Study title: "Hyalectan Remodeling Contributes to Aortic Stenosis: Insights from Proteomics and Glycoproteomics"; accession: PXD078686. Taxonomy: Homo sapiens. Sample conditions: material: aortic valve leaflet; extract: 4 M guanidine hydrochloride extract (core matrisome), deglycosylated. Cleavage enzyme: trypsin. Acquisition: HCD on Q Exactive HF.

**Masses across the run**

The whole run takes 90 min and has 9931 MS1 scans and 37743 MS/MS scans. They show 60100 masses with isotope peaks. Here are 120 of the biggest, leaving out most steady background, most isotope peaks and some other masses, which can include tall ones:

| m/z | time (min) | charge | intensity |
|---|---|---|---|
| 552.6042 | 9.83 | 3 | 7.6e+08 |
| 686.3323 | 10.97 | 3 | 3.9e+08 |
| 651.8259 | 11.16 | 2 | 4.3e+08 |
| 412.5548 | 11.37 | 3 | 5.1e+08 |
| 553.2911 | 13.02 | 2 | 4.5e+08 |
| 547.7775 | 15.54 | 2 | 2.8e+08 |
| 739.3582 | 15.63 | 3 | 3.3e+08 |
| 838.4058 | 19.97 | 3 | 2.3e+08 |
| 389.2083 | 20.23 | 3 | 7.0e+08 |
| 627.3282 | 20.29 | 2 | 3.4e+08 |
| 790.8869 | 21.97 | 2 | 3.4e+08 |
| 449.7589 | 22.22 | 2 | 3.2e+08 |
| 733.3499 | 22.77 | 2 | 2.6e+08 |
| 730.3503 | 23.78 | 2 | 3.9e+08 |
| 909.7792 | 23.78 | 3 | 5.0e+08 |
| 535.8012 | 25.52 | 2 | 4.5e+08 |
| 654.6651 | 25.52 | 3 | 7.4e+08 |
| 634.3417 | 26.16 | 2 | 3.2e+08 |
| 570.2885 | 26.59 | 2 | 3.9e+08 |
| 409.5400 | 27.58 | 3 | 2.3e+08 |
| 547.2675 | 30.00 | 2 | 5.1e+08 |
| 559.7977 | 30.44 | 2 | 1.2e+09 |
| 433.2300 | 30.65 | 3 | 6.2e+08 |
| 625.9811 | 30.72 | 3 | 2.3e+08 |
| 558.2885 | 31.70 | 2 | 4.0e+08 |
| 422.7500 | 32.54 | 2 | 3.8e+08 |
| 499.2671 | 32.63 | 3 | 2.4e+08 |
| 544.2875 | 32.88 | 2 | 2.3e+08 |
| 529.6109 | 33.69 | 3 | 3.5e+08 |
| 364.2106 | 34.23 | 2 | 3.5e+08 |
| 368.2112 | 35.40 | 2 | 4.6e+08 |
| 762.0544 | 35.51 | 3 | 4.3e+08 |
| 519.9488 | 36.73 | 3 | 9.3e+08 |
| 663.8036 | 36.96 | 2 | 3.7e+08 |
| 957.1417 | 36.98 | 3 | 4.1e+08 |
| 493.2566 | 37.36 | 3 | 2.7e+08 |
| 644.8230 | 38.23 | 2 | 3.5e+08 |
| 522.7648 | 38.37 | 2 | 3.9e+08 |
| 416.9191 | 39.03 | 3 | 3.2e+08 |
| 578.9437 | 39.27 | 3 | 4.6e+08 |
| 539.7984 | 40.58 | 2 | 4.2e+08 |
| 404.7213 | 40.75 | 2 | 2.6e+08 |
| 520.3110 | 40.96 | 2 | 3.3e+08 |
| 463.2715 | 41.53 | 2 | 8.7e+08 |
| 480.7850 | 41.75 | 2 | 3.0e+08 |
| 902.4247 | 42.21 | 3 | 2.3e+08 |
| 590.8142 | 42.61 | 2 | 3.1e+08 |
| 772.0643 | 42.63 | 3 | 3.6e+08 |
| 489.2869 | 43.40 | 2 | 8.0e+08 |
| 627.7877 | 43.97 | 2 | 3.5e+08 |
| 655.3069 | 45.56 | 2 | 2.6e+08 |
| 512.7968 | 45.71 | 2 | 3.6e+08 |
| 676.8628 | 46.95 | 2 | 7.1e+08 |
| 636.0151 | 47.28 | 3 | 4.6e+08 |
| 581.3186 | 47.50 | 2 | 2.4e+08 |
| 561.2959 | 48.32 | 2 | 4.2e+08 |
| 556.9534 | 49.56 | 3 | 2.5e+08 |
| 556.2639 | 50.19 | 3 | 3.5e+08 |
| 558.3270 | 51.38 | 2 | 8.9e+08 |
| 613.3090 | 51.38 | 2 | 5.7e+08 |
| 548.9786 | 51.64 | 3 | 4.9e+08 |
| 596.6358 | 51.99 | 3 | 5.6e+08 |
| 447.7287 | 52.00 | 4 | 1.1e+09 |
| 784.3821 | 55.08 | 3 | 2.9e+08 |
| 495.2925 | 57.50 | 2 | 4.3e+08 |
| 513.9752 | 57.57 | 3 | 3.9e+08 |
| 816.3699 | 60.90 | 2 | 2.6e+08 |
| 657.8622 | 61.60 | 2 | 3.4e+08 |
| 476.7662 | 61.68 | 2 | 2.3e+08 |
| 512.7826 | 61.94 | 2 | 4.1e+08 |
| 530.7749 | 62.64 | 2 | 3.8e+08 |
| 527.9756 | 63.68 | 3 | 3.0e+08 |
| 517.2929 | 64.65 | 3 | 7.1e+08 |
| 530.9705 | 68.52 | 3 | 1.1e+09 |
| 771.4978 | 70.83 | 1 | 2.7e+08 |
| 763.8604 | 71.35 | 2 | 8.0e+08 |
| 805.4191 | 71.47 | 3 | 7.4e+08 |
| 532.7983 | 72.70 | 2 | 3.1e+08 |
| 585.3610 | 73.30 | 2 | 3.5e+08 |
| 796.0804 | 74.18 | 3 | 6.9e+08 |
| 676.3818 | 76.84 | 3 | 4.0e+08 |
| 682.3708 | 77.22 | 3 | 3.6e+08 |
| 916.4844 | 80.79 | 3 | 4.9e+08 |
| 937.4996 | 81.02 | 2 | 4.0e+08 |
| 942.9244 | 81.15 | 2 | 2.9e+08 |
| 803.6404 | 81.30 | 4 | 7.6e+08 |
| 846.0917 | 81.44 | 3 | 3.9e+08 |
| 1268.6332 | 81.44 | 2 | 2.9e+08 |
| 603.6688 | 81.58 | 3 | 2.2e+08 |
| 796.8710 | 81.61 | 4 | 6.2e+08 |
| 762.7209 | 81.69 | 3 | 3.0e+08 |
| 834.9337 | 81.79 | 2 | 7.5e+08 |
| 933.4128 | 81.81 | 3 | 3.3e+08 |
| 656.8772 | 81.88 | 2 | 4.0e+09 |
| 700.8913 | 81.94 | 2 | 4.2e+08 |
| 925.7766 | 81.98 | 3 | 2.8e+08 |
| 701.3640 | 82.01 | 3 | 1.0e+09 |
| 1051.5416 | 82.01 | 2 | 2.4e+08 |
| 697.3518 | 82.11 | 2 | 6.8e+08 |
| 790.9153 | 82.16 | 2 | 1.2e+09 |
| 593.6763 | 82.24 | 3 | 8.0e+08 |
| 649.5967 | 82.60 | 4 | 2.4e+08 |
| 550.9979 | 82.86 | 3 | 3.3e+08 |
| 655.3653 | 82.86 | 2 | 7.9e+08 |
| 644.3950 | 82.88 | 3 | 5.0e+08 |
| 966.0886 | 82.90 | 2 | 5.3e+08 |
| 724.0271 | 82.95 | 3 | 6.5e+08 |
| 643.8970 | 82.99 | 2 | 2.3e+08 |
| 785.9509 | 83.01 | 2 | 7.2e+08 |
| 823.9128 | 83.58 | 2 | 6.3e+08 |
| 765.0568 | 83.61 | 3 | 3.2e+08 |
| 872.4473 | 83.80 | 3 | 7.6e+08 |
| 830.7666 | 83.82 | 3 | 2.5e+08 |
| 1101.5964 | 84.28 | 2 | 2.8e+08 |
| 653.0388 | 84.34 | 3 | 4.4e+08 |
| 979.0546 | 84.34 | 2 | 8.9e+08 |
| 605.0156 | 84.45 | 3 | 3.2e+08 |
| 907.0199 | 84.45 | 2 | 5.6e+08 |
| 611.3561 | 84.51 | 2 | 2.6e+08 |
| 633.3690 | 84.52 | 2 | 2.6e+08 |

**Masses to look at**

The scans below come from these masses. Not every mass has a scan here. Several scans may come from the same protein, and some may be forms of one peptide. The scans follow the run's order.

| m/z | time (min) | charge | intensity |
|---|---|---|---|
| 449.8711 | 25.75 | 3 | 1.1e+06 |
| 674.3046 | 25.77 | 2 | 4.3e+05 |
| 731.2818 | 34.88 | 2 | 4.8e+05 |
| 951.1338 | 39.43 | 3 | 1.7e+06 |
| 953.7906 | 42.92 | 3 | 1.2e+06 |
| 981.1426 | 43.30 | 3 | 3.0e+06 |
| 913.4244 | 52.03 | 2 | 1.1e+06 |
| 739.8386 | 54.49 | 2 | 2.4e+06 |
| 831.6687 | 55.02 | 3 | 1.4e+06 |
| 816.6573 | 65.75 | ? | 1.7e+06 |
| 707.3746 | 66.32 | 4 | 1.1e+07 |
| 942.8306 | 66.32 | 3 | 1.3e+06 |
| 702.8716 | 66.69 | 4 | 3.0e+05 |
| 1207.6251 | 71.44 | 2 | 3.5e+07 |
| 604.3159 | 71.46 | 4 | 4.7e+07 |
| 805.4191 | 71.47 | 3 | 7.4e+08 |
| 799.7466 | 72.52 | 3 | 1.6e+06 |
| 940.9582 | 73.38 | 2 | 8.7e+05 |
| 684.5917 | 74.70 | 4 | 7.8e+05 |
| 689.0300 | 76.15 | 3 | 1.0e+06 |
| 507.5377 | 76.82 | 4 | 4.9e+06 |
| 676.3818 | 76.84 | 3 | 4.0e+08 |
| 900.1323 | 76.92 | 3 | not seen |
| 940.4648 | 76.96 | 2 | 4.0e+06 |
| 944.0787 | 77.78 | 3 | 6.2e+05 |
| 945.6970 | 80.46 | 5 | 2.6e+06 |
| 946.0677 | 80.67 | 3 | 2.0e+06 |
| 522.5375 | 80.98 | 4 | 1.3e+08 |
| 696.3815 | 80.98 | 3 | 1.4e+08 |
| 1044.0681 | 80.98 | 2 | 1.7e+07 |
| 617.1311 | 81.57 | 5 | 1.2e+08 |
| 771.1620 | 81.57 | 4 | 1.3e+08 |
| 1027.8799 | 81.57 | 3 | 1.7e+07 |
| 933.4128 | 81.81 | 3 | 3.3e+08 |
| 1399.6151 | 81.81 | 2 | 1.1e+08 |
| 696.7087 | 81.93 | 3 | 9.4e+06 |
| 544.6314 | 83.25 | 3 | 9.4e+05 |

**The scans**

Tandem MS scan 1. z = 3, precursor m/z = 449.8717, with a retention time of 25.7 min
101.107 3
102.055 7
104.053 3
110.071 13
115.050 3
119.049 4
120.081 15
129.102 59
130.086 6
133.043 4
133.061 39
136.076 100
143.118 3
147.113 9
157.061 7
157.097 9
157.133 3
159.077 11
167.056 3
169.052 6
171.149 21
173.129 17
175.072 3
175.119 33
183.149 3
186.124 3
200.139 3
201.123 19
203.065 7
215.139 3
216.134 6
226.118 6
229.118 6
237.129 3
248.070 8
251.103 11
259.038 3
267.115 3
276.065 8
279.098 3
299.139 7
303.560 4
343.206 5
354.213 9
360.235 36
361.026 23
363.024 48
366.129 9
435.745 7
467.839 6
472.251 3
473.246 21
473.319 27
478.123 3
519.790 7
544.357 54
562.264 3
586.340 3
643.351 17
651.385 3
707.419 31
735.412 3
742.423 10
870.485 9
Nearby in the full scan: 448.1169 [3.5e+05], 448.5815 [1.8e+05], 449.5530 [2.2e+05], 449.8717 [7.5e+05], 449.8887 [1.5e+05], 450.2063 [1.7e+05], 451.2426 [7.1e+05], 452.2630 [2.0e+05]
Sequence: DC[Carbamidomethyl]SDYYAIGKR (very strong, 99%)
Protein: Fibroleukin (FGL2, Q14314)
Fragment annotation: K immonium = 101.107, C(cam) immonium = 133.043, Y immonium = 136.076, internal-SD-CO = 175.072, y(1) = 175.119, internal-GK = 186.124, internal-SD = 203.065, a(2) = 248.070, internal-DY-CO = 251.103, b(2) = 276.065, internal-DY = 279.098, y(3)-NH3 = 343.206, y(6)++ = 354.213, y(3) = 360.235, internal-SDY = 366.129, y(7)++ = 435.745, y(4) = 473.319, b(4) = 478.123, y(5) = 544.357, y(6) = 707.419, y(7) = 870.485

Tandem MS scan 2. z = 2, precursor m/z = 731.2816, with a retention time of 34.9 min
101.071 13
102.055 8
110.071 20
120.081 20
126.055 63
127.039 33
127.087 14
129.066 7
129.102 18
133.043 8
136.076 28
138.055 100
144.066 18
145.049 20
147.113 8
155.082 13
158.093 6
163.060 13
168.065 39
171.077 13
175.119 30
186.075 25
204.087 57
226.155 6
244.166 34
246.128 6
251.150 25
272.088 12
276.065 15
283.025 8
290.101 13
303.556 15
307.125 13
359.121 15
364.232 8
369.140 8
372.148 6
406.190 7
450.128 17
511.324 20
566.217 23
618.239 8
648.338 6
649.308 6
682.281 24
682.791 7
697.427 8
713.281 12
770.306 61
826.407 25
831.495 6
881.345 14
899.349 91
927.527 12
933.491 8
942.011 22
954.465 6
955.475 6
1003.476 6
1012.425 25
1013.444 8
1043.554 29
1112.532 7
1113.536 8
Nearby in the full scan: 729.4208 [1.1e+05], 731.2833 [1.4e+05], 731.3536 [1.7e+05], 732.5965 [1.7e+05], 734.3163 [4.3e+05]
Sequence: SSDC[Carbamidomethyl]IEGFC[Carbamidomethyl]C[Carbamidomethyl]AR (very strong, 99%)
Protein: Dickkopf-related protein 2 (DKK2, Q9UBU2)
Fragment annotation: E immonium = 102.055, F immonium = 120.081, C(cam) immonium = 133.043, y(1)-NH3 = 158.093, y(1) = 175.119, b(3)-H2O = 272.088, b(3) = 290.101, y(3) = 406.190, b(4) = 450.128, y(4) = 566.217, y(5) = 713.281, y(6) = 770.306, y(7)-H2O = 881.345, y(7) = 899.349, y(8) = 1012.425

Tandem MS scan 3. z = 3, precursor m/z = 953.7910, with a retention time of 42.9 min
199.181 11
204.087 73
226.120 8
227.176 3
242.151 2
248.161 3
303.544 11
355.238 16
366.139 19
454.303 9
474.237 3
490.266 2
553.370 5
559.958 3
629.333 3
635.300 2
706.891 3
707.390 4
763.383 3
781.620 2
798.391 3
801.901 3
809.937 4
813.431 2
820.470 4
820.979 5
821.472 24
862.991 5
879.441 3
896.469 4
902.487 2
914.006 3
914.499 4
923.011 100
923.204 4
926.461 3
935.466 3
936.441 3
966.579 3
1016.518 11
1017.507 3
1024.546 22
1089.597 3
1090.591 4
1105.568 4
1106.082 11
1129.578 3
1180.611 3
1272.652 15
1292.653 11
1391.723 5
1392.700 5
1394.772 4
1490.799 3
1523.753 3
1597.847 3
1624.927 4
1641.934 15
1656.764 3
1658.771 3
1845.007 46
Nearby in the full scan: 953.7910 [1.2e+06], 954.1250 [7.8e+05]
Sequence: LLQVVYLHSNN[Glycan:HexNAc2Hex5]ITK as its M+1 isotope (strong, 90%)
Protein: Biglycan (BGN, P21810)
Fragment annotation: a(2) = 199.181, oxonium HexNAc = 204.087, b(2) = 227.176, internal-LQ = 242.151, y(2) = 248.161, b(3) = 355.238, oxonium HexHexNAc = 366.139, b(4) = 454.303, internal-QVVY = 490.266, b(5) = 553.370, y(7) = 813.431, Y0++ = 821.472, Y1++ = 923.011, b(8) = 966.579, Y2++ = 1024.546, Y3++ = 1105.568, b(12) = 1394.772, Y0 = 1641.934, Y1 = 1845.007

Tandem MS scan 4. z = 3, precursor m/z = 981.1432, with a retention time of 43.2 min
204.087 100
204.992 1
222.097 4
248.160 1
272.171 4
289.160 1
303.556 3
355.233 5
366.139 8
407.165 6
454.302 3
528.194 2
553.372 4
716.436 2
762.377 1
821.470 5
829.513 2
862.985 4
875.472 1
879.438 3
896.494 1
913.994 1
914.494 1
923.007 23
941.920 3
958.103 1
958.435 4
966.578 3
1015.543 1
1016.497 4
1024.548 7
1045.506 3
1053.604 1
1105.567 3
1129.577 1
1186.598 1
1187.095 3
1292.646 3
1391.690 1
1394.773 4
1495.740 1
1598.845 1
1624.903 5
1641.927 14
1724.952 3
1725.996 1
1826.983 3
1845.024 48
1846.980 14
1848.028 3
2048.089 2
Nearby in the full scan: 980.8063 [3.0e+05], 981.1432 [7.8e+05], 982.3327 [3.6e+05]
Sequence: LLQVVYLHSNN[Glycan:HexNAc4Hex3]ITK as its M+1 isotope (strong, 90%)
Protein: Biglycan (BGN, P21810)
Fragment annotation: oxonium HexNAc = 204.087, y(2) = 248.160, b(3) = 355.233, oxonium HexHexNAc = 366.139, b(4) = 454.302, oxonium Hex2HexNAc = 528.194, b(5) = 553.372, b(6) = 716.436, Y0++ = 821.470, b(7) = 829.513, Y1++ = 923.007, b(8) = 966.578, Y2++ = 1024.548, b(9) = 1053.604, Y3++ = 1105.567, Y4++ = 1186.598, Y4++ 13C = 1187.095, b(12) = 1394.773, Y0 = 1641.927, Y1 = 1845.024, Y2 = 2048.089

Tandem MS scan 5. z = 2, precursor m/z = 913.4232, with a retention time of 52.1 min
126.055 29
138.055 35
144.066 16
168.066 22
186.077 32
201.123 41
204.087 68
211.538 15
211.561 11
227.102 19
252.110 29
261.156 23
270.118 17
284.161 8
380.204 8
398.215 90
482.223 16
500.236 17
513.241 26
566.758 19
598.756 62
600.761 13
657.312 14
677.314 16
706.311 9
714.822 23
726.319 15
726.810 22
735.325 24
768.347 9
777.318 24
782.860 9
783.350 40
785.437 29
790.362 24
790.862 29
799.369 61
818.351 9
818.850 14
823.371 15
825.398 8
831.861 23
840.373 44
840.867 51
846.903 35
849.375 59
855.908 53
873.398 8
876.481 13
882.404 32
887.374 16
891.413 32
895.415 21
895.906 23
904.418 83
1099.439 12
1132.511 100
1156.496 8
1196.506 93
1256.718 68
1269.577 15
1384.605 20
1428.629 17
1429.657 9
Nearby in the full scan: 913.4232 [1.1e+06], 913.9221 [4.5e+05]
Sequence: unassigned

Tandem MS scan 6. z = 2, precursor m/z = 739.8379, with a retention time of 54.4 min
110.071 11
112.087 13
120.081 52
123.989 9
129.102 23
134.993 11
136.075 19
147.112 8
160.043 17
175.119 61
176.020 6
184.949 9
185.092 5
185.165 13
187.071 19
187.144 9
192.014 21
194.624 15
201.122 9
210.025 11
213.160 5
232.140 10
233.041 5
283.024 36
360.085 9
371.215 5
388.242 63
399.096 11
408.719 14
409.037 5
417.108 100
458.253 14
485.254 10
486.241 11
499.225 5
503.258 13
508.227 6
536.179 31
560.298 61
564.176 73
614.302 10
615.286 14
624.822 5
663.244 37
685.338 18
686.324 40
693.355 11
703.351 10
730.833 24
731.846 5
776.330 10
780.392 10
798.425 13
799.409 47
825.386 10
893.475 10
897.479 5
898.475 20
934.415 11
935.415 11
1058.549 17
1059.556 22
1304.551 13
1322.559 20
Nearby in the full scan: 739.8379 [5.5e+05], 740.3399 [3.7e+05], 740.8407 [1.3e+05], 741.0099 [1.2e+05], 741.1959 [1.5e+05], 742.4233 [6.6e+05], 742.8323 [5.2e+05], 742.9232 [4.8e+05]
Sequence: C[Pyro-carbamidomethyl]SEGFVLAEDGRR (moderate, 75%)
Protein: Matrilin-2 (MATN2, O00339), if the peptide is right
Fragment annotation: R-NH3 immonium = 112.087, F immonium = 120.081, y(1) = 175.119, internal-VL-CO = 185.165, internal-EG = 187.071, internal-VL = 213.160, b(3) = 360.085, y(3)-NH3 = 371.215, y(3) = 388.242, b(4)-H2O = 399.096, y(7)++ = 408.719, b(4) = 417.108, y(8)++ = 458.253, y(4)-H2O = 485.254, y(4)-NH3 = 486.241, a(5) = 536.179, y(10)++ = 560.298, b(5) = 564.176, y(5)-H2O = 614.302, y(5)-NH3 = 615.286, y(11)++ = 624.822, b(6) = 663.244, y(6)-H2O = 685.338, y(6)-NH3 = 686.324, y(6) = 703.351, p-H2O++ = 730.833, b(7) = 776.330, y(7)-H2O = 798.425, y(7)-NH3 = 799.409, y(8)-NH3 = 898.475, b(12) = 1304.551

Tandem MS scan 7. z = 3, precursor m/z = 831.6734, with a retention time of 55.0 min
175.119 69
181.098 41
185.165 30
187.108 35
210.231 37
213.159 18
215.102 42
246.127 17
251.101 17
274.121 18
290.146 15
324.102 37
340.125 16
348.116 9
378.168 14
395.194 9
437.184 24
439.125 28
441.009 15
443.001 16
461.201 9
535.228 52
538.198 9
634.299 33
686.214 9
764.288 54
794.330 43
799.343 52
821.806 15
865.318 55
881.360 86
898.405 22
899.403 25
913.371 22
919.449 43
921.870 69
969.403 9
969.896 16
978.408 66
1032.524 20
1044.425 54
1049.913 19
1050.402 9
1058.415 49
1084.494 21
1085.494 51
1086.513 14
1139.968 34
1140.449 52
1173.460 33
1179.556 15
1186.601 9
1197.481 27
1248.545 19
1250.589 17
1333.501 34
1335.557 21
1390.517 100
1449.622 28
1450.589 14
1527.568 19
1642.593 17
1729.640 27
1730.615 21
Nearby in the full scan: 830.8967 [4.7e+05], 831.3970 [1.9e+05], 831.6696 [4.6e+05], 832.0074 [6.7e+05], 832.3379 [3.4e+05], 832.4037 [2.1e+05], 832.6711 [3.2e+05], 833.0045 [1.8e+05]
Sequence: VDYC[Carbamidomethyl]LLSDHGC[Carbamidomethyl]EYSC[Carbamidomethyl]VNMDR (very strong, 99%)
Protein: Matrilin-2 (MATN2, O00339)
Fragment annotation: y(1) = 175.119, a(2) = 187.108, b(2) = 215.102, internal-C[Carbamidomethyl]L-CO = 246.127, internal-YS = 251.101, internal-C[Carbamidomethyl]L = 274.121, y(2) = 290.146, internal-YC[Carbamidomethyl] = 324.102, internal-SDH = 340.125, b(3) = 378.168, internal-YC[Carbamidomethyl]L = 437.184, internal-DYC[Carbamidomethyl] = 439.125, y(4) = 535.228, b(4) = 538.198, y(5) = 634.299, y(12)++ = 764.288, y(6) = 794.330, y(13)++ = 821.806, y(14)++ = 865.318, y(7) = 881.360, y(15)++ = 921.870, y(16)-H2O++ = 969.403, y(16)-NH3++ = 969.896, y(16)++ = 978.408, y(8) = 1044.425, y(17)-NH3++ = 1049.913, y(17)++ = 1058.415, y(18)++ = 1139.968, y(9) = 1173.460, y(19)++ = 1197.481, y(10) = 1333.501, y(11) = 1390.517, y(12) = 1527.568, y(13) = 1642.593, y(14) = 1729.640

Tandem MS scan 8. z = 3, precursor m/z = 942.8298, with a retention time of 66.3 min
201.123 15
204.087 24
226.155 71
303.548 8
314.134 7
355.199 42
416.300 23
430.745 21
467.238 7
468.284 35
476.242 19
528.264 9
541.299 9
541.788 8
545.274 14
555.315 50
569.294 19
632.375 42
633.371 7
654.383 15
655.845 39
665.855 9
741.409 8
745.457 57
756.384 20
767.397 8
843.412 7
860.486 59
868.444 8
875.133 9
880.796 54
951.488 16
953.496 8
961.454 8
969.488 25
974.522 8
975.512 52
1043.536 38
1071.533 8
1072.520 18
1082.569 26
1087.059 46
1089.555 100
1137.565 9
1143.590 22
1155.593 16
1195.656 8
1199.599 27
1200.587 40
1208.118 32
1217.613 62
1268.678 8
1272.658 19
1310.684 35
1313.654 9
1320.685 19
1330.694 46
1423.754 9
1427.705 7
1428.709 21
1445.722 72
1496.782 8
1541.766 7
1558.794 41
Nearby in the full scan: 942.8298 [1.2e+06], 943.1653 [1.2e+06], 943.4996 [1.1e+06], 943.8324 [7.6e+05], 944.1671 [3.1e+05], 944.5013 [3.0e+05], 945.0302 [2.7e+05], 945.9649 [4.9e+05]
Sequence: SVPKEISPDTTLLDLQNN[Deamidated]DISELRK (very strong, 98%)
Protein: Biglycan (BGN, P21810)
Fragment annotation: internal-IS = 201.123, internal-PK = 226.155, internal-PDT = 314.134, internal-PKE = 355.199, y(3) = 416.300, y(7)++ = 430.745, internal-PKEI = 468.284, internal-PDTTL = 528.264, b(5) = 541.299, y(9)++ = 545.274, internal-PKEIS = 555.315, b(11)-H2O++ = 569.294, y(5) = 632.375, b(6) = 654.383, y(11)++ = 665.855, b(7) = 741.409, y(6) = 745.457, y(7) = 860.486, y(23)+++ = 880.796, b(9) = 953.496, y(8) = 975.512, y(18)++ = 1043.536, y(9)-H2O = 1071.533, y(9)-NH3 = 1072.520, y(19)++ = 1087.059, y(9) = 1089.555, b(11)-H2O = 1137.565, y(20)++ = 1143.590, b(11) = 1155.593, y(10)-H2O = 1199.599, y(10)-NH3 = 1200.587, y(21)++ = 1208.118, y(10) = 1217.613, b(12) = 1268.678, y(11)-NH3 = 1313.654, y(23)++ = 1320.685, y(11) = 1330.694, y(12)-H2O = 1427.705, y(12)-NH3 = 1428.709, y(12) = 1445.722, b(14) = 1496.782, y(13)-NH3 = 1541.766, y(13) = 1558.794

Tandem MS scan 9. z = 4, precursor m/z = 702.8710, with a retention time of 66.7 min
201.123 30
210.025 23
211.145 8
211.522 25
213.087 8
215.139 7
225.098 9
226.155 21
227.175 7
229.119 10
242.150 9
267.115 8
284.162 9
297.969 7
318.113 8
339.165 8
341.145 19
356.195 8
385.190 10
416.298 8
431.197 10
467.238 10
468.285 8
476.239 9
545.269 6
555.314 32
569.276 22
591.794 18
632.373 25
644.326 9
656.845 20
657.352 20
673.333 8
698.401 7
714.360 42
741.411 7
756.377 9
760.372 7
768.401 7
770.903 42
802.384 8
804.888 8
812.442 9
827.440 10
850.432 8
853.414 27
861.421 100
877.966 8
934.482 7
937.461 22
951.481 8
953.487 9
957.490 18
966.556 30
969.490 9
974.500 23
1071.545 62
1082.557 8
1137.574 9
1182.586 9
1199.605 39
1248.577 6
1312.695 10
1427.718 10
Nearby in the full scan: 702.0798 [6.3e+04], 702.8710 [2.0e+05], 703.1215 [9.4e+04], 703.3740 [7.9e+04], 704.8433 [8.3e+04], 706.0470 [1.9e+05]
Relative to scan 8, the neutral mass is about 18.01 Da lighter. Recurring here: scan 8's b(7), b(9), y(3) and y(5). Shifted by that mass, divided by the ion's charge: scan 8's y(8) to 957.490, y(9) to 1071.545, y(10) to 1199.605, y(11) to 1312.695, y(11)++ to 656.845.
Sequence: SVPKEISPDTTLLDLQNN[Ammonia-loss]DISELRK (weak, 55%); else SVPKEISPDTTLLDLQN[Ammonia-loss]NDISELRK (very weak, 15%)
Localization is not certain.
Protein: Biglycan (BGN, P21810), if the peptide is right
Fragment annotation for the first candidate: b(3) = 284.162, internal-LQN = 356.195, y(3) = 416.298, internal-PKEI = 468.285, internal-PKEIS = 555.314, y(10)-NH3++ = 591.794, y(5) = 632.373, y(11)++ = 656.845, y(11)++ 13C = 657.352, y(12)++ = 714.360, b(7) = 741.411, y(13)++ = 770.903, y(14)++ = 827.440, y(15)++ = 877.966, b(9) = 953.487, y(8) = 957.490, y(9) = 1071.545, b(11)-H2O = 1137.574, y(10)-NH3 = 1182.586, y(10) = 1199.605, y(11) = 1312.695, y(12) = 1427.718

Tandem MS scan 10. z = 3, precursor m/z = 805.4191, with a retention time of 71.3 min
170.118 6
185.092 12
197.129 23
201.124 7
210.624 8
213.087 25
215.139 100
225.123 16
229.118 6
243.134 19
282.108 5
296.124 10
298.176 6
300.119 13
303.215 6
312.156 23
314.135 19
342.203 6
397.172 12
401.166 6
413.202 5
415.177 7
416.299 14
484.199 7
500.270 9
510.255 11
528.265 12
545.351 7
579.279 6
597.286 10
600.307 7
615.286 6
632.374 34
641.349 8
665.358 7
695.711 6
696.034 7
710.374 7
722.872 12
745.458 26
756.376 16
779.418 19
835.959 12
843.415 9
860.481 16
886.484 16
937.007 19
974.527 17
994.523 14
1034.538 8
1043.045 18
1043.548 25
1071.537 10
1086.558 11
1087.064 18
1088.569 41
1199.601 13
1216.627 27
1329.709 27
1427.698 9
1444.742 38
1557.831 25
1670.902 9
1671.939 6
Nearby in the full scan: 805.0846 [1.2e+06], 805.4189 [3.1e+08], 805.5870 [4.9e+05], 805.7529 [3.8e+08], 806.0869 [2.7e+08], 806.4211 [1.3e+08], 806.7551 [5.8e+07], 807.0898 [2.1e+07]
Relative to scan 8, this peptide measures about 412.23 Da lighter. The peaks in common include scan 8's y(3), y(5), y(6) and y(7).
Sequence: EISPDTTLLDLQNNDISELRK (very strong, 99%)
Protein: Biglycan (BGN, P21810)
Fragment annotation: internal-SP = 185.092, internal-IS = 201.124, internal-PD = 213.087, a(2) = 215.139, b(2)-H2O = 225.123, internal-LD = 229.118, b(2) = 243.134, internal-SPD-H2O = 282.108, internal-PDT-H2O = 296.124, internal-ISP = 298.176, internal-SPD = 300.119, y(2) = 303.215, b(3)-H2O = 312.156, internal-PDT = 314.135, internal-LLD = 342.203, internal-SPDT = 401.166, internal-ISPD = 413.202, y(3) = 416.299, internal-PDTTL = 528.265, y(10)-NH3++ = 600.307, y(5) = 632.374, internal-PDTTLL = 641.349, y(11)++ = 665.358, y(12)++ = 722.872, y(6) = 745.458, y(13)++ = 779.418, y(14)++ = 835.959, y(7) = 860.481, y(15)++ = 886.484, y(16)++ = 937.007, y(8) = 974.527, y(17)++ = 994.523, y(18)-NH3++ = 1034.538, y(18)++ = 1043.045, y(18)++ 13C = 1043.548, y(9)-NH3 = 1071.537, y(19)++ = 1086.558, y(19)++ 13C = 1087.064, y(9) = 1088.569, y(10)-NH3 = 1199.601, y(10) = 1216.627, y(11) = 1329.709, y(12)-NH3 = 1427.698, y(12) = 1444.742, y(13) = 1557.831, y(14) = 1670.902

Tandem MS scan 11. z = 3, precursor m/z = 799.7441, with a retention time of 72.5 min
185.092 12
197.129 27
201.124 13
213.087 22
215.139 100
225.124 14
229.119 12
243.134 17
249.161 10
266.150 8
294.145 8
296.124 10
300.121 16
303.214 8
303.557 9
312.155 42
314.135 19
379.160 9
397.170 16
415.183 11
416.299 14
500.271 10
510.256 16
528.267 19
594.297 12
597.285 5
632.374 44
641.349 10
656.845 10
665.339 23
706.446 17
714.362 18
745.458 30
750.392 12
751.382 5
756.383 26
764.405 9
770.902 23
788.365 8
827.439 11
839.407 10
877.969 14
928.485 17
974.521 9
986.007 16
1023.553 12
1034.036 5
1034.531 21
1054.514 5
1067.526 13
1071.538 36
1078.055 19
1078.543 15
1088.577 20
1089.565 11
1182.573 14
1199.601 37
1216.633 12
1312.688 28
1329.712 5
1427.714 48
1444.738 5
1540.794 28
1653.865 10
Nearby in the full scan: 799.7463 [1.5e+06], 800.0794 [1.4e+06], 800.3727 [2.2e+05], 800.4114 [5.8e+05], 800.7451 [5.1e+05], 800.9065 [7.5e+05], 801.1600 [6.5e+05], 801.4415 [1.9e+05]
Sequence: not identified

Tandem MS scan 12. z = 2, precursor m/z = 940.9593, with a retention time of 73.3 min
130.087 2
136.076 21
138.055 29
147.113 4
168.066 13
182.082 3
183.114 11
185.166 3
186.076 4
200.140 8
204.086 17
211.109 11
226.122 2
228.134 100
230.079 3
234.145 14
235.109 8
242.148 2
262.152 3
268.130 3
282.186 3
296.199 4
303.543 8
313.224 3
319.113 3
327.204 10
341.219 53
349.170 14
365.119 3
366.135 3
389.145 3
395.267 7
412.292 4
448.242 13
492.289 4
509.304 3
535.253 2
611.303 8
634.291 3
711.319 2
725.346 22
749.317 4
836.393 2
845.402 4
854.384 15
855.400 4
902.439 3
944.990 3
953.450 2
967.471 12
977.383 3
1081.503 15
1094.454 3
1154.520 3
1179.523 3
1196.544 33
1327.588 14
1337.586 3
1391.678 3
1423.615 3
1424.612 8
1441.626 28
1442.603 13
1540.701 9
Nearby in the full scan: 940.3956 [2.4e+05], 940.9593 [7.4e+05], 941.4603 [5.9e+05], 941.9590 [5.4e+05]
Sequence: LNLVNMN[Deamidated]NIENYVDSK (strong, 90%); else LNLVNMNN[Deamidated]IENYVDSK (very weak, 5%)
Localization is not certain.
Protein: Fibroleukin (FGL2, Q14314)
Fragment annotation for the first candidate: y(1)-NH3 = 130.087, Y immonium = 136.076, y(1) = 147.113, a(2) = 200.140, b(2)-NH3 = 211.109, b(2) = 228.134, internal-N[Deamidated]N = 230.079, y(2) = 234.145, a(3) = 313.224, internal-NLV = 327.204, b(3) = 341.219, y(3) = 349.170, y(4) = 448.242, y(5) = 611.303, y(6) = 725.346, y(7) = 854.384, y(8) = 967.471, y(9) = 1081.503, y(10)-NH3 = 1179.523, y(10) = 1196.544, y(11) = 1327.588, y(12)-H2O = 1423.615, y(12)-NH3 = 1424.612, y(12) = 1441.626, y(13) = 1540.701

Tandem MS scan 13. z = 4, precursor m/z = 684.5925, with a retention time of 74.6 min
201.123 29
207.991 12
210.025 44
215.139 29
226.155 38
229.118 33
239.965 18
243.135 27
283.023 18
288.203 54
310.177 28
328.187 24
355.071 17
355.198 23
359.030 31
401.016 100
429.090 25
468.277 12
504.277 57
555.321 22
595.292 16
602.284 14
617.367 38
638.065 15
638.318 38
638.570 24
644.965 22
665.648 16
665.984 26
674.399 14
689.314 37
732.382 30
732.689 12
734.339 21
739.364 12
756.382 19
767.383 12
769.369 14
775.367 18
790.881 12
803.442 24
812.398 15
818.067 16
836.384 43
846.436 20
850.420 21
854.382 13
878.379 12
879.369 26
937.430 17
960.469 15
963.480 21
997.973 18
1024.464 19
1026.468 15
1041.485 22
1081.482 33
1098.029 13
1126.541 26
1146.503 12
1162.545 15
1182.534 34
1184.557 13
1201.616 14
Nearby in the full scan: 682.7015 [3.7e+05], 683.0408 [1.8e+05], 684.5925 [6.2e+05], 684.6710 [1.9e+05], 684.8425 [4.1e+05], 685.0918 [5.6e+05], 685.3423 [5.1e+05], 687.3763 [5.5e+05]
Compared with scan 8, the neutral mass is about 91.13 Da lighter. Moved by the same mass, divided by the ion's charge: that scan's y(18)++ to 997.973 (y(17)++ here), y(19)++ to 1041.485 (y(18)++ here), y(20)++ to 1098.029 (y(19)++ here), y(21)++ to 1162.545 (y(20)++ here), y(23)+++ to 850.420 (y(22)+++ here).
Sequence: SVPKEISPDTTLLDLQNNDISELR with a potassium ion in place of a proton (+37.956 Da); the site is not settled (strong, 90%)
Protein: Biglycan (BGN, P21810)
Fragment annotation: y(2) = 288.203, internal-PKE = 355.198, internal-PKEI = 468.277, y(4) = 504.277, y(5) = 617.367, y(22)++++ = 638.065, y(22)++++ 13C = 638.318, y(22)++++ 13C2 = 638.570, y(6) = 732.382, y(12)++ = 734.339, y(13)++ = 790.881, y(21)+++ = 818.067, y(7) = 846.436, y(22)+++ = 850.420, y(8) = 960.469, y(17)++ = 997.973, y(18)++ = 1041.485, y(19)++ = 1098.029, y(20)++ = 1162.545, y(10) = 1201.616

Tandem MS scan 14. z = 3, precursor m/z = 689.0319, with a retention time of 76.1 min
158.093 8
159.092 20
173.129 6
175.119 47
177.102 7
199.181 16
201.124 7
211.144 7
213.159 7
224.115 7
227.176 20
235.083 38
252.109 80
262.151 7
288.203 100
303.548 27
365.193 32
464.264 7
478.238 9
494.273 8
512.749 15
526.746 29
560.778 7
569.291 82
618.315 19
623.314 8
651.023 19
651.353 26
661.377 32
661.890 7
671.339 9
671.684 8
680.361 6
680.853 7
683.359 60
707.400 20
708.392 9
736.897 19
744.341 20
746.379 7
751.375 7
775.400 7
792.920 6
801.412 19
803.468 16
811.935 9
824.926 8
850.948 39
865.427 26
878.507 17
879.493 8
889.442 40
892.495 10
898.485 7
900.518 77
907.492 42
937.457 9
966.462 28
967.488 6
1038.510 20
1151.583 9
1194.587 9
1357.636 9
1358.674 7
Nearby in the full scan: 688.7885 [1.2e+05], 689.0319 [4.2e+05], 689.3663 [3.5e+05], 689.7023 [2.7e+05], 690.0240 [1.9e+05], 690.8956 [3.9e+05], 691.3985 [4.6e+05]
Sequence: NHLVEIPPNLPSSLVELR with a potassium ion in place of a proton (+37.956 Da); the site is not settled (strong, 90%)
Protein: Biglycan (BGN, P21810)
Fragment annotation: y(1)-NH3 = 158.093, internal-SL-CO = 173.129, y(1) = 175.119, internal-SL = 201.124, internal-IP = 211.144, internal-LV = 213.159, a(2) = 224.115, b(2)-NH3 = 235.083, b(2) = 252.109, y(2) = 288.203, b(3) = 365.193, b(4) = 464.264, b(9)++ = 526.746, b(11)-NH3++ = 623.314, y(17)+++ = 651.023, y(17)+++ 13C = 651.353, y(12)++ = 661.377, p-NH3+++ = 683.359, b(6) = 744.341, b(14)++ = 775.400, y(14)-NH3++ = 792.920, y(14)++ = 801.412, y(7) = 803.468, b(15)++ = 824.926, y(15)++ = 850.948, b(16)++ = 889.442, y(16)-H2O++ = 898.485, y(8) = 900.518, y(16)++ = 907.492

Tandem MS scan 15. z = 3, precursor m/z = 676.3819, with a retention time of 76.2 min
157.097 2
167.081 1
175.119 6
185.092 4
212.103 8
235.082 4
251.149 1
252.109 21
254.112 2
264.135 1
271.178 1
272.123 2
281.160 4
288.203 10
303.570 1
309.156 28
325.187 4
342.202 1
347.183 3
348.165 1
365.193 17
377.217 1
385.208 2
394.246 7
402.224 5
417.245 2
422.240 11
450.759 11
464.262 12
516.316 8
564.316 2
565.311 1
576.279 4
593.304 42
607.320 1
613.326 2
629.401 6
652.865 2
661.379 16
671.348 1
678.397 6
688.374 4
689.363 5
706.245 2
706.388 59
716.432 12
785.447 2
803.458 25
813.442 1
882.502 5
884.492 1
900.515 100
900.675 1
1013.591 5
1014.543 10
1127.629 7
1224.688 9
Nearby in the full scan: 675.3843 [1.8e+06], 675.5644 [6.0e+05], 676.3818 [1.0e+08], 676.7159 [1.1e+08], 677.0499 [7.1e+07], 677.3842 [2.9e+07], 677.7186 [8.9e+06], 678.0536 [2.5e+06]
Relative to scan 14, the neutral mass is about 37.95 Da lighter. Recurring here: scan 14's b(2), b(3), b(4), y(1), y(2), y(7), y(8) and y(12)++. Shifted by that mass: that scan's b(6) to 706.388.
Sequence: NHLVEIPPNLPSSLVELR (very strong, 99%)
Protein: Biglycan (BGN, P21810)
Fragment annotation: internal-PS-CO = 157.097, internal-PS-H2O = 167.081, y(1) = 175.119, internal-PS = 185.092, internal-PN = 212.103, b(2)-NH3 = 235.082, internal-HL = 251.149, b(2) = 252.109, internal-PSS-H2O = 254.112, y(2)-NH3 = 271.178, internal-PSS = 272.123, y(2) = 288.203, internal-PPN = 309.156, internal-PNL = 325.187, internal-LVE = 342.202, b(3)-H2O = 347.183, b(3)-NH3 = 348.165, b(3) = 365.193, internal-LPSS = 385.208, b(7)++ = 402.224, y(3) = 417.245, internal-IPPN = 422.240, b(4) = 464.262, y(4) = 516.316, b(10)++ = 564.316, a(5) = 565.311, b(5)-NH3 = 576.279, b(5) = 593.304, y(5) = 629.401, y(12)-NH3++ = 652.865, y(12)++ = 661.379, a(6) = 678.397, b(6)-H2O = 688.374, b(6)-NH3 = 689.363, b(6) = 706.388, y(6) = 716.432, y(7)-H2O = 785.447, y(7) = 803.458, y(8)-H2O = 882.502, y(8) = 900.515, y(9) = 1013.591, b(9) = 1014.543, b(10) = 1127.629, b(11) = 1224.688

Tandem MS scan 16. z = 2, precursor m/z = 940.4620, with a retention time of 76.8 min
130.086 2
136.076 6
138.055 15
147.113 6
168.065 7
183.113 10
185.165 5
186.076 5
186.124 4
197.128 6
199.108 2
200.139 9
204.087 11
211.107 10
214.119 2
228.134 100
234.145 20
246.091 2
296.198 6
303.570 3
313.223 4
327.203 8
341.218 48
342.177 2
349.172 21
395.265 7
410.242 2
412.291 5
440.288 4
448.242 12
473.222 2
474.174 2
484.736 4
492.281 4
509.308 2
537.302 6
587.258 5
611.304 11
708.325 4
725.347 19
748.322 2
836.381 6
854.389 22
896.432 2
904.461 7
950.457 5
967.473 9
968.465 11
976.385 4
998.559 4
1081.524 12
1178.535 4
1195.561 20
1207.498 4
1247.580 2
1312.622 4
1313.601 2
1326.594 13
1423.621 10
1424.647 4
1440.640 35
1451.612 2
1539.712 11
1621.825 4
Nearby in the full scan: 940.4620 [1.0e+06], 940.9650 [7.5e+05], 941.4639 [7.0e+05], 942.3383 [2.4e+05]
Against scan 12, the neutral mass is about 0.99 Da lighter. Recurring here: scan 12's y(2), y(3), y(4), y(5), y(6), y(7), y(8) and y(9). Moved by the same mass: that scan's y(10) to 1195.561, y(11) to 1326.594, y(12) to 1440.640, y(13) to 1539.712.
Sequence: LNLVNMNNIENYVDSK (very strong, 99%)
Protein: Fibroleukin (FGL2, Q14314)
Fragment annotation: y(1)-NH3 = 130.086, Y immonium = 136.076, y(1) = 147.113, internal-VN-CO = 186.124, a(2) = 200.139, b(2)-NH3 = 211.107, internal-VN = 214.119, b(2) = 228.134, y(2) = 234.145, internal-NM = 246.091, a(3) = 313.223, internal-NLV = 327.203, b(3) = 341.218, internal-NNI = 342.177, y(3) = 349.172, a(4) = 412.291, b(4) = 440.288, y(4) = 448.242, internal-MNNI = 473.222, internal-NMNN = 474.174, b(5)-NH3 = 537.302, y(5) = 611.304, y(6)-NH3 = 708.325, y(6) = 725.347, y(7)-H2O = 836.381, y(7) = 854.389, b(8)-NH3 = 896.432, y(8) = 967.473, y(9) = 1081.524, y(10)-NH3 = 1178.535, y(10) = 1195.561, y(11) = 1326.594, y(12)-NH3 = 1423.621, y(12) = 1440.640, y(13) = 1539.712

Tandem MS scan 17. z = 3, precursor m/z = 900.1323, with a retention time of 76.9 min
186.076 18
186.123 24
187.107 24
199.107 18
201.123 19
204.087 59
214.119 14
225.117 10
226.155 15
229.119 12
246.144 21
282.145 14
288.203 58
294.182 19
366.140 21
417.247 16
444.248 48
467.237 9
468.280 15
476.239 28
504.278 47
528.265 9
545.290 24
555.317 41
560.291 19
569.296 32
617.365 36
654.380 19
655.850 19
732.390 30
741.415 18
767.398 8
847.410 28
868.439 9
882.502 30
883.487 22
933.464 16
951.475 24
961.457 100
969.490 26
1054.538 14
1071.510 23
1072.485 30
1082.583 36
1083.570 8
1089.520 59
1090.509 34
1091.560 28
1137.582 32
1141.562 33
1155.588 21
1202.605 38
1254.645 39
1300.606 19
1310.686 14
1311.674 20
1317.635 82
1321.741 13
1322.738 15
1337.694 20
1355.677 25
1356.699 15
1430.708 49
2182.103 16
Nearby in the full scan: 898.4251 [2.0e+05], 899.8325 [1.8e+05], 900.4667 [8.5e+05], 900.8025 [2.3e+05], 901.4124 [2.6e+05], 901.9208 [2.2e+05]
Relative to scan 8, this peptide measures about 128.09 Da lighter. The peaks in common include scan 8's b(6), b(7) and b(11). Shifted by that mass: scan 8's y(3) to 288.203 (y(2) here), y(5) to 504.278 (y(4) here), y(6) to 617.365 (y(5) here), y(7) to 732.390 (y(6) here), y(8) to 847.410 (y(7) here).
Sequence: SVPKEISPDTTLLDLQNN[Deamidated]DISELR (strong, 95%)
Protein: Biglycan (BGN, P21810)
Fragment annotation: b(2) = 187.107, internal-IS = 201.123, internal-PK = 226.155, internal-LD = 229.119, y(2) = 288.203, y(3) = 417.247, internal-PKEI = 468.280, y(4) = 504.278, internal-PDTTL = 528.265, internal-PKEIS = 555.317, b(11)-H2O++ = 569.296, y(5) = 617.365, b(6) = 654.380, y(6) = 732.390, b(7) = 741.415, y(7) = 847.410, y(8) = 961.457, b(10) = 1054.538, y(9)-H2O = 1071.510, y(9)-NH3 = 1072.485, y(9) = 1089.520, b(11)-H2O = 1137.582, b(21)++ = 1141.562, b(11) = 1155.588, y(10) = 1202.605, y(11)-NH3 = 1300.606, y(11) = 1317.635, y(12) = 1430.708

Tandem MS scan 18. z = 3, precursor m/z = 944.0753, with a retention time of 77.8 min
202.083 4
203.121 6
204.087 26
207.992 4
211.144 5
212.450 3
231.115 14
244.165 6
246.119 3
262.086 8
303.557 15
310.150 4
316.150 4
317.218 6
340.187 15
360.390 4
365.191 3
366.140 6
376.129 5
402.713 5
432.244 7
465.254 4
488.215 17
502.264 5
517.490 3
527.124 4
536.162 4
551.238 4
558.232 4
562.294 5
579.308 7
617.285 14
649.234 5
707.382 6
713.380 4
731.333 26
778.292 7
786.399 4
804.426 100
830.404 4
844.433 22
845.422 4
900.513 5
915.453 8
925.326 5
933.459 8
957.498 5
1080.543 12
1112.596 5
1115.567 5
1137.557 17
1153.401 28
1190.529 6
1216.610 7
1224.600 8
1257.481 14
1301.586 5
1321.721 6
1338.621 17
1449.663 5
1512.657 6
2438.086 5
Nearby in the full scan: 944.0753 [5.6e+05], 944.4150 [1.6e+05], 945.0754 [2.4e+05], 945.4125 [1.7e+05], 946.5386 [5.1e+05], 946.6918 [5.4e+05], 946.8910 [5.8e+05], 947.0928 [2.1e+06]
Sequence: NM[Oxidation]NC[Carbamidomethyl]IEM[Oxidation]GGNPLENSGFEPGAFDGLK (very strong, 99%)
Protein: Biglycan (BGN, P21810)
Fragment annotation: internal-NS = 202.083, internal-PL = 211.144, b(2) = 262.086, y(3) = 317.218, internal-PLE = 340.187, b(3) = 376.129, y(8)++ = 402.713, y(4) = 432.244, internal-PGAFD = 488.215, b(4) = 536.162, y(5)-NH3 = 562.294, y(5) = 579.308, b(5) = 649.234, y(7) = 707.382, b(6) = 778.292, y(8)-H2O = 786.399, y(8) = 804.426, y(16)-H2O++ = 830.404, y(9)-H2O = 915.453, b(7) = 925.326, y(9) = 933.459, y(10) = 1080.543, y(11) = 1137.557, b(10) = 1153.401, y(12) = 1224.600, y(13) = 1338.621, y(14)-H2O = 1449.663, y(23)-NH3 = 2438.086

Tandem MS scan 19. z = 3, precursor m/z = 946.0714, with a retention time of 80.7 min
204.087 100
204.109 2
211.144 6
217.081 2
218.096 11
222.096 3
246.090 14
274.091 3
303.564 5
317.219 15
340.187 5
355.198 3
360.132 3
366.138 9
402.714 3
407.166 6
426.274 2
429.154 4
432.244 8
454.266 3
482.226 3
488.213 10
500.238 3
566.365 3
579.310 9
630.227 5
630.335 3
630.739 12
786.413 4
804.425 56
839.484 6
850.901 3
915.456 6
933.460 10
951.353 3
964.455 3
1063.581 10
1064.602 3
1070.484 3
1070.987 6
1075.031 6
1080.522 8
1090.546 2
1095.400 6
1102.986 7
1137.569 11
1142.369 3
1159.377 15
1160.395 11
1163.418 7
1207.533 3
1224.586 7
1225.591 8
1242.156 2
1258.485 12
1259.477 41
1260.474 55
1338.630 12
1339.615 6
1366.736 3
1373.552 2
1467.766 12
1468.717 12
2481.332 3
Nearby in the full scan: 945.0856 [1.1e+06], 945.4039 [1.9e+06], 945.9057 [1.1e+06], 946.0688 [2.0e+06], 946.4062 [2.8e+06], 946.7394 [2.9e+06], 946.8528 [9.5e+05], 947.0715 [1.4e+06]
Sequence: NMNC[Carbamidomethyl]IEM[Oxidation]GGNPLENSGFEPGAFDGLK plus a sodium ion in place of a proton (+21.982 Da), site not determined (weak, 40%)
Protein: Biglycan (BGN, P21810), if the peptide is right
Fragment annotation: a(2) = 218.096, b(2) = 246.090, y(3) = 317.219, internal-PLE = 340.187, b(3) = 360.132, y(8)++ = 402.714, y(4) = 432.244, internal-PGAFD = 488.213, y(5) = 579.310, y(8)-H2O = 786.413, y(8) = 804.425, y(9)-H2O = 915.456, y(9) = 933.460, y(10) = 1080.522, y(11) = 1137.569, b(10)-NH3 = 1142.369, b(10) = 1159.377, y(12) = 1224.586, y(12) 13C = 1225.591, y(13) = 1338.630

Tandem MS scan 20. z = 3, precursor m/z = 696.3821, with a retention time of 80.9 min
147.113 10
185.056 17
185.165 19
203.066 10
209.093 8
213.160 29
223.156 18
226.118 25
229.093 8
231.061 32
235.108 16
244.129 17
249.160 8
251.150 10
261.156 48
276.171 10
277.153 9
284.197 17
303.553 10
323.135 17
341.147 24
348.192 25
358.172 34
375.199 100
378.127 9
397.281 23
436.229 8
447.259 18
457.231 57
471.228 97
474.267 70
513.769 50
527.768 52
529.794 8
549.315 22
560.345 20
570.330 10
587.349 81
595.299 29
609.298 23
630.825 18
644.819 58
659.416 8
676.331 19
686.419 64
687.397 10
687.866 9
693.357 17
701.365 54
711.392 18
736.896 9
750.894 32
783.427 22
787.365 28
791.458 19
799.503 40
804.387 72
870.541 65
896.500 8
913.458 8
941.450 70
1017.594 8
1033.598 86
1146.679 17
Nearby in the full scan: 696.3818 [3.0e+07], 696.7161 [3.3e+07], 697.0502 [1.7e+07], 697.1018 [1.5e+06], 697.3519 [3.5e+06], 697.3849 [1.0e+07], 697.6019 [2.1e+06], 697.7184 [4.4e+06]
Sequence: DDFKGLQHLYALVLVNNK (very strong, 99%)
Protein: Biglycan (BGN, P21810)
Fragment annotation: y(1) = 147.113, internal-LV-CO = 185.165, a(2) = 203.066, internal-LV = 213.160, internal-HL-CO = 223.156, internal-NN = 229.093, b(2) = 231.061, internal-YA = 235.108, y(2)-NH3 = 244.129, internal-LY-CO = 249.160, internal-HL = 251.150, y(2) = 261.156, internal-FK = 276.171, internal-LY = 277.153, internal-ALV = 284.197, internal-LYA = 348.192, y(3)-NH3 = 358.172, y(3) = 375.199, b(3) = 378.127, internal-ALVL = 397.281, internal-GLQH = 436.229, internal-YALV = 447.259, b(8)++ = 471.228, y(4) = 474.267, b(9)++ = 527.768, y(5)-NH3 = 570.330, y(5) = 587.349, b(10)++ = 609.298, b(11)++ = 644.819, b(6) = 676.331, y(6) = 686.419, b(12)++ = 701.365, b(13)++ = 750.894, b(7)-NH3 = 787.365, y(14)++ = 791.458, y(7) = 799.503, b(7) = 804.387, y(8) = 870.541, a(8) = 913.458, b(8) = 941.450, y(9) = 1033.598, y(10) = 1146.679

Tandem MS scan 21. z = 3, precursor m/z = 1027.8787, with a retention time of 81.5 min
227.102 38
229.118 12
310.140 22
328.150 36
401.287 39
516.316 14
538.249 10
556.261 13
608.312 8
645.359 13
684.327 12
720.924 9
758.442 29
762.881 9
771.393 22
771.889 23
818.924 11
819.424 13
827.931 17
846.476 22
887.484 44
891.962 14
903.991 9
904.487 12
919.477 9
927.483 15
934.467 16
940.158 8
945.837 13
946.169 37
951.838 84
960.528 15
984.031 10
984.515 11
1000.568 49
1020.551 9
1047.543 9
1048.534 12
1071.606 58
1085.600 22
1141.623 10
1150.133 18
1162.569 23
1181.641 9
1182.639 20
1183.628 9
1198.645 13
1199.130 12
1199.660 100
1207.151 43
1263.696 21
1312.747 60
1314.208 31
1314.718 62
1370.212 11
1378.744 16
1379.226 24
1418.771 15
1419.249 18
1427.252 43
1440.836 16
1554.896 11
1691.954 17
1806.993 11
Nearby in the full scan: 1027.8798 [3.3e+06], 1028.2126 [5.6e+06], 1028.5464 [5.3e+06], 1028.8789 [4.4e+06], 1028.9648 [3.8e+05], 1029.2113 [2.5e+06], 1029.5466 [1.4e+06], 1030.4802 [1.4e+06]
Sequence: DLPETLNELHLDHNKIQAIELEDLLR (very strong, 99%)
Protein: Biglycan (BGN, P21810)
Fragment annotation: internal-PE = 227.102, b(2) = 229.118, internal-PET-H2O = 310.140, internal-PET = 328.150, y(3) = 401.287, y(4) = 516.316, b(5)-H2O = 538.249, b(5) = 556.261, y(5) = 645.359, y(12)++ = 720.924, y(6) = 758.442, y(14)++ = 846.476, y(7) = 887.484, y(15)++ = 903.991, y(15)++ 13C = 904.487, y(24)+++ = 951.838, y(16)++ = 960.528, y(8) = 1000.568, y(17)-NH3++ = 1020.551, y(9) = 1071.606, y(18)++ = 1085.600, y(19)-NH3++ = 1141.623, y(19)++ = 1150.133, b(10) = 1162.569, y(10)-H2O = 1181.641, y(10)-NH3 = 1182.639, y(20)-NH3++ = 1198.645, y(10) = 1199.660, y(20)++ = 1207.151, y(21)++ = 1263.696, y(11) = 1312.747, y(22)++ = 1314.208, y(22)++ 13C = 1314.718, y(23)-NH3++ = 1370.212, y(23)++ = 1378.744, y(24)-NH3++ = 1418.771, y(24)++ = 1427.252, y(12) = 1440.836, y(13) = 1554.896, y(14) = 1691.954, y(15) = 1806.993

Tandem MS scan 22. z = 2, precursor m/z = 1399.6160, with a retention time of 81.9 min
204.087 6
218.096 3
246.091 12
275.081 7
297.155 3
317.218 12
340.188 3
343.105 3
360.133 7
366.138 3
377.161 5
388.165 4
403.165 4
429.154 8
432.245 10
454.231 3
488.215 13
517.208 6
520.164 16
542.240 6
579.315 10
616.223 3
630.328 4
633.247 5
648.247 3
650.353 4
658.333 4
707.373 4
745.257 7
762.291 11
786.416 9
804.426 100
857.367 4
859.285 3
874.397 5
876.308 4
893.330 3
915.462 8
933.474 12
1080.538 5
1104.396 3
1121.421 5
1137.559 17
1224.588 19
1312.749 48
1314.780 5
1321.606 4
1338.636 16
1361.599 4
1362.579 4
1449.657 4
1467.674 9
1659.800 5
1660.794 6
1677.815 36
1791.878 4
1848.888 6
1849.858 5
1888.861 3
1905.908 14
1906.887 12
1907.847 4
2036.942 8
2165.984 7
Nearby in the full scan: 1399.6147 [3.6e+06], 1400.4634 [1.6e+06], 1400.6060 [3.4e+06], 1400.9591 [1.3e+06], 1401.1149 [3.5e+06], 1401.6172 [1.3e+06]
Relative to scan 18, this peptide measures about 31.99 Da lighter. The peaks in common include scan 18's y(5), y(7), y(8), y(9), y(10), y(11), y(12) and y(13). Moved by the same mass: scan 18's b(7) to 893.330, b(10) to 1121.421.
Sequence: NMNC[Carbamidomethyl]IEMGGNPLENSGFEPGAFDGLK (very strong, 99%)
Protein: Biglycan (BGN, P21810)
Fragment annotation: a(2) = 218.096, b(2) = 246.091, internal-NC[Carbamidomethyl] = 275.081, y(3) = 317.218, internal-PLE = 340.188, b(3)-NH3 = 343.105, b(3) = 360.133, internal-NC[Carbamidomethyl]I = 388.165, internal-C[Carbamidomethyl]IE = 403.165, y(4) = 432.245, internal-NPLE = 454.231, internal-PGAFD = 488.215, internal-NC[Carbamidomethyl]IE = 517.208, b(4) = 520.164, y(5) = 579.315, b(5)-NH3 = 616.223, b(5) = 633.247, y(6) = 650.353, y(7) = 707.373, b(6)-NH3 = 745.257, b(6) = 762.291, y(8)-H2O = 786.416, y(8) = 804.426, b(7)-NH3 = 876.308, b(7) = 893.330, y(9)-H2O = 915.462, y(9) = 933.474, y(10) = 1080.538, b(10)-NH3 = 1104.396, b(10) = 1121.421, y(11) = 1137.559, y(12) = 1224.588, y(13)-NH3 = 1321.606, y(13) = 1338.636, y(14)-H2O = 1449.657, y(14) = 1467.674, y(16)-H2O = 1659.800, y(16)-NH3 = 1660.794, y(16) = 1677.815, y(18) = 1848.888, y(19)-NH3 = 1888.861, y(19) = 1905.908, y(20) = 2036.942, y(21) = 2165.984

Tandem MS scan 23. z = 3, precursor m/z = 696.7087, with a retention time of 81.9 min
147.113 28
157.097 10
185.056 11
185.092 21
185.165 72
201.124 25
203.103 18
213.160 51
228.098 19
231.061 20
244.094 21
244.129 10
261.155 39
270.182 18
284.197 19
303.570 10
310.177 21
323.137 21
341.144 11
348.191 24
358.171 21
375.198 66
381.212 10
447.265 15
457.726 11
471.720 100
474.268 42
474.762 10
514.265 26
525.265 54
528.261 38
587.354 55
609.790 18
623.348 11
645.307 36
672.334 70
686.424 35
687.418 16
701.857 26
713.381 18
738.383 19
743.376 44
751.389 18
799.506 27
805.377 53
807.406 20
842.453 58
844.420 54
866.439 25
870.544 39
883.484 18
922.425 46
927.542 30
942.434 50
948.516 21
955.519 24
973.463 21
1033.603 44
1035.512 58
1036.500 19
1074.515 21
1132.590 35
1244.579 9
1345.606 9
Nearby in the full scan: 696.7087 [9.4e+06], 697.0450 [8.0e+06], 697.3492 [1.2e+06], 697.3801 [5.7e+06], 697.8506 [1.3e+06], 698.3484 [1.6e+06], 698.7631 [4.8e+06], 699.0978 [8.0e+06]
Relative to scan 20, the neutral mass is about 0.98 Da heavier. The peaks in common include that scan's y(2), y(3), y(4), y(5), y(6), y(7), y(8) and y(9). Moved by the same mass, divided by the ion's charge: scan 20's b(7) to 805.377, b(8) to 942.434, b(8)++ to 471.720, b(9)++ to 528.261, b(10)++ to 609.790.
Sequence: DDFKGLQ[Deamidated]HLYALVLVNNK (strong, 95%)
Protein: Biglycan (BGN, P21810)
Fragment annotation: y(1) = 147.113, internal-LV-CO = 185.165, internal-LV = 213.160, b(2) = 231.061, y(2)-NH3 = 244.129, y(2) = 261.155, internal-ALV = 284.197, internal-LYA = 348.191, y(3)-NH3 = 358.171, y(3) = 375.198, b(8)++ = 471.720, y(4) = 474.268, b(9)++ = 528.261, y(5) = 587.354, b(10)++ = 609.790, b(11)++ = 645.307, y(6) = 686.424, b(12)++ = 701.857, b(13)++ = 751.389, y(7) = 799.506, b(7) = 805.377, y(8) = 870.544, b(8) = 942.434, y(9) = 1033.603

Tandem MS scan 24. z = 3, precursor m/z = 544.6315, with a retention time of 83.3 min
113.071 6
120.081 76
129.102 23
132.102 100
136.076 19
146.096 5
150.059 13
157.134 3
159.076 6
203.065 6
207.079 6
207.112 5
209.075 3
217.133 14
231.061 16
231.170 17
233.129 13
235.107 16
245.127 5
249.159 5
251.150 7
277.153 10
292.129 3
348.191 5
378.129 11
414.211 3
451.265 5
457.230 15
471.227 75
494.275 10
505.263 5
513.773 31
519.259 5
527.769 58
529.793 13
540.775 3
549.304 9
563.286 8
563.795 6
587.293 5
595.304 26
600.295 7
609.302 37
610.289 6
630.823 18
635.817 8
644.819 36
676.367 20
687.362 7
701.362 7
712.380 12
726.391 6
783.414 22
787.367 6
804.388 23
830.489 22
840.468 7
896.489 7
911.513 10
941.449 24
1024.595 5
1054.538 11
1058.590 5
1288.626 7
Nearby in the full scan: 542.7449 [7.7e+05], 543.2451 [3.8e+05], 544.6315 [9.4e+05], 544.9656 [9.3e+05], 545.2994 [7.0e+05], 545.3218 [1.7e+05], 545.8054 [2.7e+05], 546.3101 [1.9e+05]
Against scan 20, this peptide measures about 455.25 Da lighter. Shared peaks include that scan's b(3), b(7), b(8), b(8)++, b(9)++, b(10)++, b(11)++ and b(12)++. Moved by the same mass: scan 20's y(5) to 132.102 (y(1) here), y(6) to 231.170 (y(2) here).
Sequence: DDFKGLQHLYALVL (very strong, 99%)
Protein: Biglycan (BGN, P21810)
Fragment annotation: F immonium = 120.081, y(1) = 132.102, Y immonium = 136.076, a(2) = 203.065, internal-YA-CO = 207.112, b(2) = 231.061, y(2) = 231.170, internal-YA = 235.107, internal-LY-CO = 249.159, internal-HL = 251.150, internal-LY = 277.153, internal-LYA = 348.191, b(3) = 378.129, internal-HLY = 414.211, b(8)++ = 471.227, b(9)-NH3++ = 519.259, b(9)++ = 527.769, b(10)-H2O++ = 600.295, b(10)++ = 609.302, b(11)-H2O++ = 635.817, b(11)++ = 644.819, b(12)++ = 701.362, b(7)-NH3 = 787.367, b(7) = 804.388, b(8) = 941.449, b(9) = 1054.538, b(11) = 1288.626

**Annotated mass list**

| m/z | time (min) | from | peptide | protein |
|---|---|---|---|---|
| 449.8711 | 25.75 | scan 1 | DC[Carbamidomethyl]SDYYAIGKR | FGL2 |
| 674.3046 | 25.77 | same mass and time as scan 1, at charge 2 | DC[Carbamidomethyl]SDYYAIGKR | FGL2 |
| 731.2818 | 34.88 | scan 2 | SSDC[Carbamidomethyl]IEGFC[Carbamidomethyl]C[Carbamidomethyl]AR | DKK2 |
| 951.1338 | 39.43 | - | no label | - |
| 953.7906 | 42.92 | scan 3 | LLQVVYLHSNN[Glycan:HexNAc2Hex5]ITK as its M+1 isotope | BGN |
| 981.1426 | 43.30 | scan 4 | LLQVVYLHSNN[Glycan:HexNAc4Hex3]ITK as its M+1 isotope | BGN |
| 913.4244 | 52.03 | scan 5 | no label | - |
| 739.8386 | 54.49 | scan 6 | C[Pyro-carbamidomethyl]SEGFVLAEDGRR (uncertain) | MATN2, if the peptide is right |
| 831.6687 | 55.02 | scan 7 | VDYC[Carbamidomethyl]LLSDHGC[Carbamidomethyl]EYSC[Carbamidomethyl]VNMDR | MATN2 |
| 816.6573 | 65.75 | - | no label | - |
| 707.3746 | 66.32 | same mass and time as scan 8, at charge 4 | SVPKEISPDTTLLDLQNN[Deamidated]DISELRK | BGN |
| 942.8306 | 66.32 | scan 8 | SVPKEISPDTTLLDLQNN[Deamidated]DISELRK | BGN |
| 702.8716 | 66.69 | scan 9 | SVPKEISPDTTLLDLQNN[Ammonia-loss]DISELRK (uncertain) | BGN, if the peptide is right |
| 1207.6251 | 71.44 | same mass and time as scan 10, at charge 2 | EISPDTTLLDLQNNDISELRK | BGN |
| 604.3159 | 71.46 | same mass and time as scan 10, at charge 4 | EISPDTTLLDLQNNDISELRK | BGN |
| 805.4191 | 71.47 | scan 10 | EISPDTTLLDLQNNDISELRK | BGN |
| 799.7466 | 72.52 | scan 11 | no label | - |
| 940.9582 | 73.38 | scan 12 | LNLVNMN[Deamidated]NIENYVDSK (site uncertain) | FGL2 |
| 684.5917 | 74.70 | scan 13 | SVPKEISPDTTLLDLQNNDISELR and a potassium ion in place of a proton (+37.956 Da), position not fixed by the fragments | BGN |
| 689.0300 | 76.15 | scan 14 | NHLVEIPPNLPSSLVELR + a potassium ion in place of a proton (+37.956 Da) (site open) | BGN |
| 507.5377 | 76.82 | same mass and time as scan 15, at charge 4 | NHLVEIPPNLPSSLVELR | BGN |
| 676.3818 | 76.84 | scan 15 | NHLVEIPPNLPSSLVELR | BGN |
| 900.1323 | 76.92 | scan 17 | SVPKEISPDTTLLDLQNN[Deamidated]DISELR | BGN |
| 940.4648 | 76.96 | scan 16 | LNLVNMNNIENYVDSK | FGL2 |
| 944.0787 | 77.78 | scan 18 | NM[Oxidation]NC[Carbamidomethyl]IEM[Oxidation]GGNPLENSGFEPGAFDGLK | BGN |
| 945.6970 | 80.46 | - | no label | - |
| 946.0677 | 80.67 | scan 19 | NMNC[Carbamidomethyl]IEM[Oxidation]GGNPLENSGFEPGAFDGLK, carrying a sodium ion in place of a proton (+21.982 Da) at an undetermined site (only a guess) | BGN, if the peptide is right |
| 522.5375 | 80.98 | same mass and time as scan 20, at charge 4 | DDFKGLQHLYALVLVNNK | BGN |
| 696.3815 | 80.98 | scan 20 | DDFKGLQHLYALVLVNNK | BGN |
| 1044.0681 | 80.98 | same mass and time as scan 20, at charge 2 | DDFKGLQHLYALVLVNNK | BGN |
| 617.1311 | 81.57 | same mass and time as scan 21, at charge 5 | DLPETLNELHLDHNKIQAIELEDLLR | BGN |
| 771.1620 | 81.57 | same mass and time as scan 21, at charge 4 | DLPETLNELHLDHNKIQAIELEDLLR | BGN |
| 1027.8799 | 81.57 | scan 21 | DLPETLNELHLDHNKIQAIELEDLLR | BGN |
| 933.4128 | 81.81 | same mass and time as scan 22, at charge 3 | NMNC[Carbamidomethyl]IEMGGNPLENSGFEPGAFDGLK | BGN |
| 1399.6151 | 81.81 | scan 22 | NMNC[Carbamidomethyl]IEMGGNPLENSGFEPGAFDGLK | BGN |
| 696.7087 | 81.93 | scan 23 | DDFKGLQ[Deamidated]HLYALVLVNNK | BGN |
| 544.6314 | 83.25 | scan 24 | DDFKGLQHLYALVL | BGN |

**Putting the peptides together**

- Scans 1, 12 and 16: 2 peptides of Fibroleukin (FGL2, Q14314). These scans cover residues 161-176 and 212-222 of its 439 residues.
- Scans 3, 4, 8, 10, 13, 14, 15, 17, 18, 20, 21, 22, 23 and 24: 9 peptides of Biglycan (BGN, P21810). These scans cover residues 83-125, 148-165, 184-209, 226-251 and 301-314 of its 368 residues. Scans 9 and 19 may belong here too.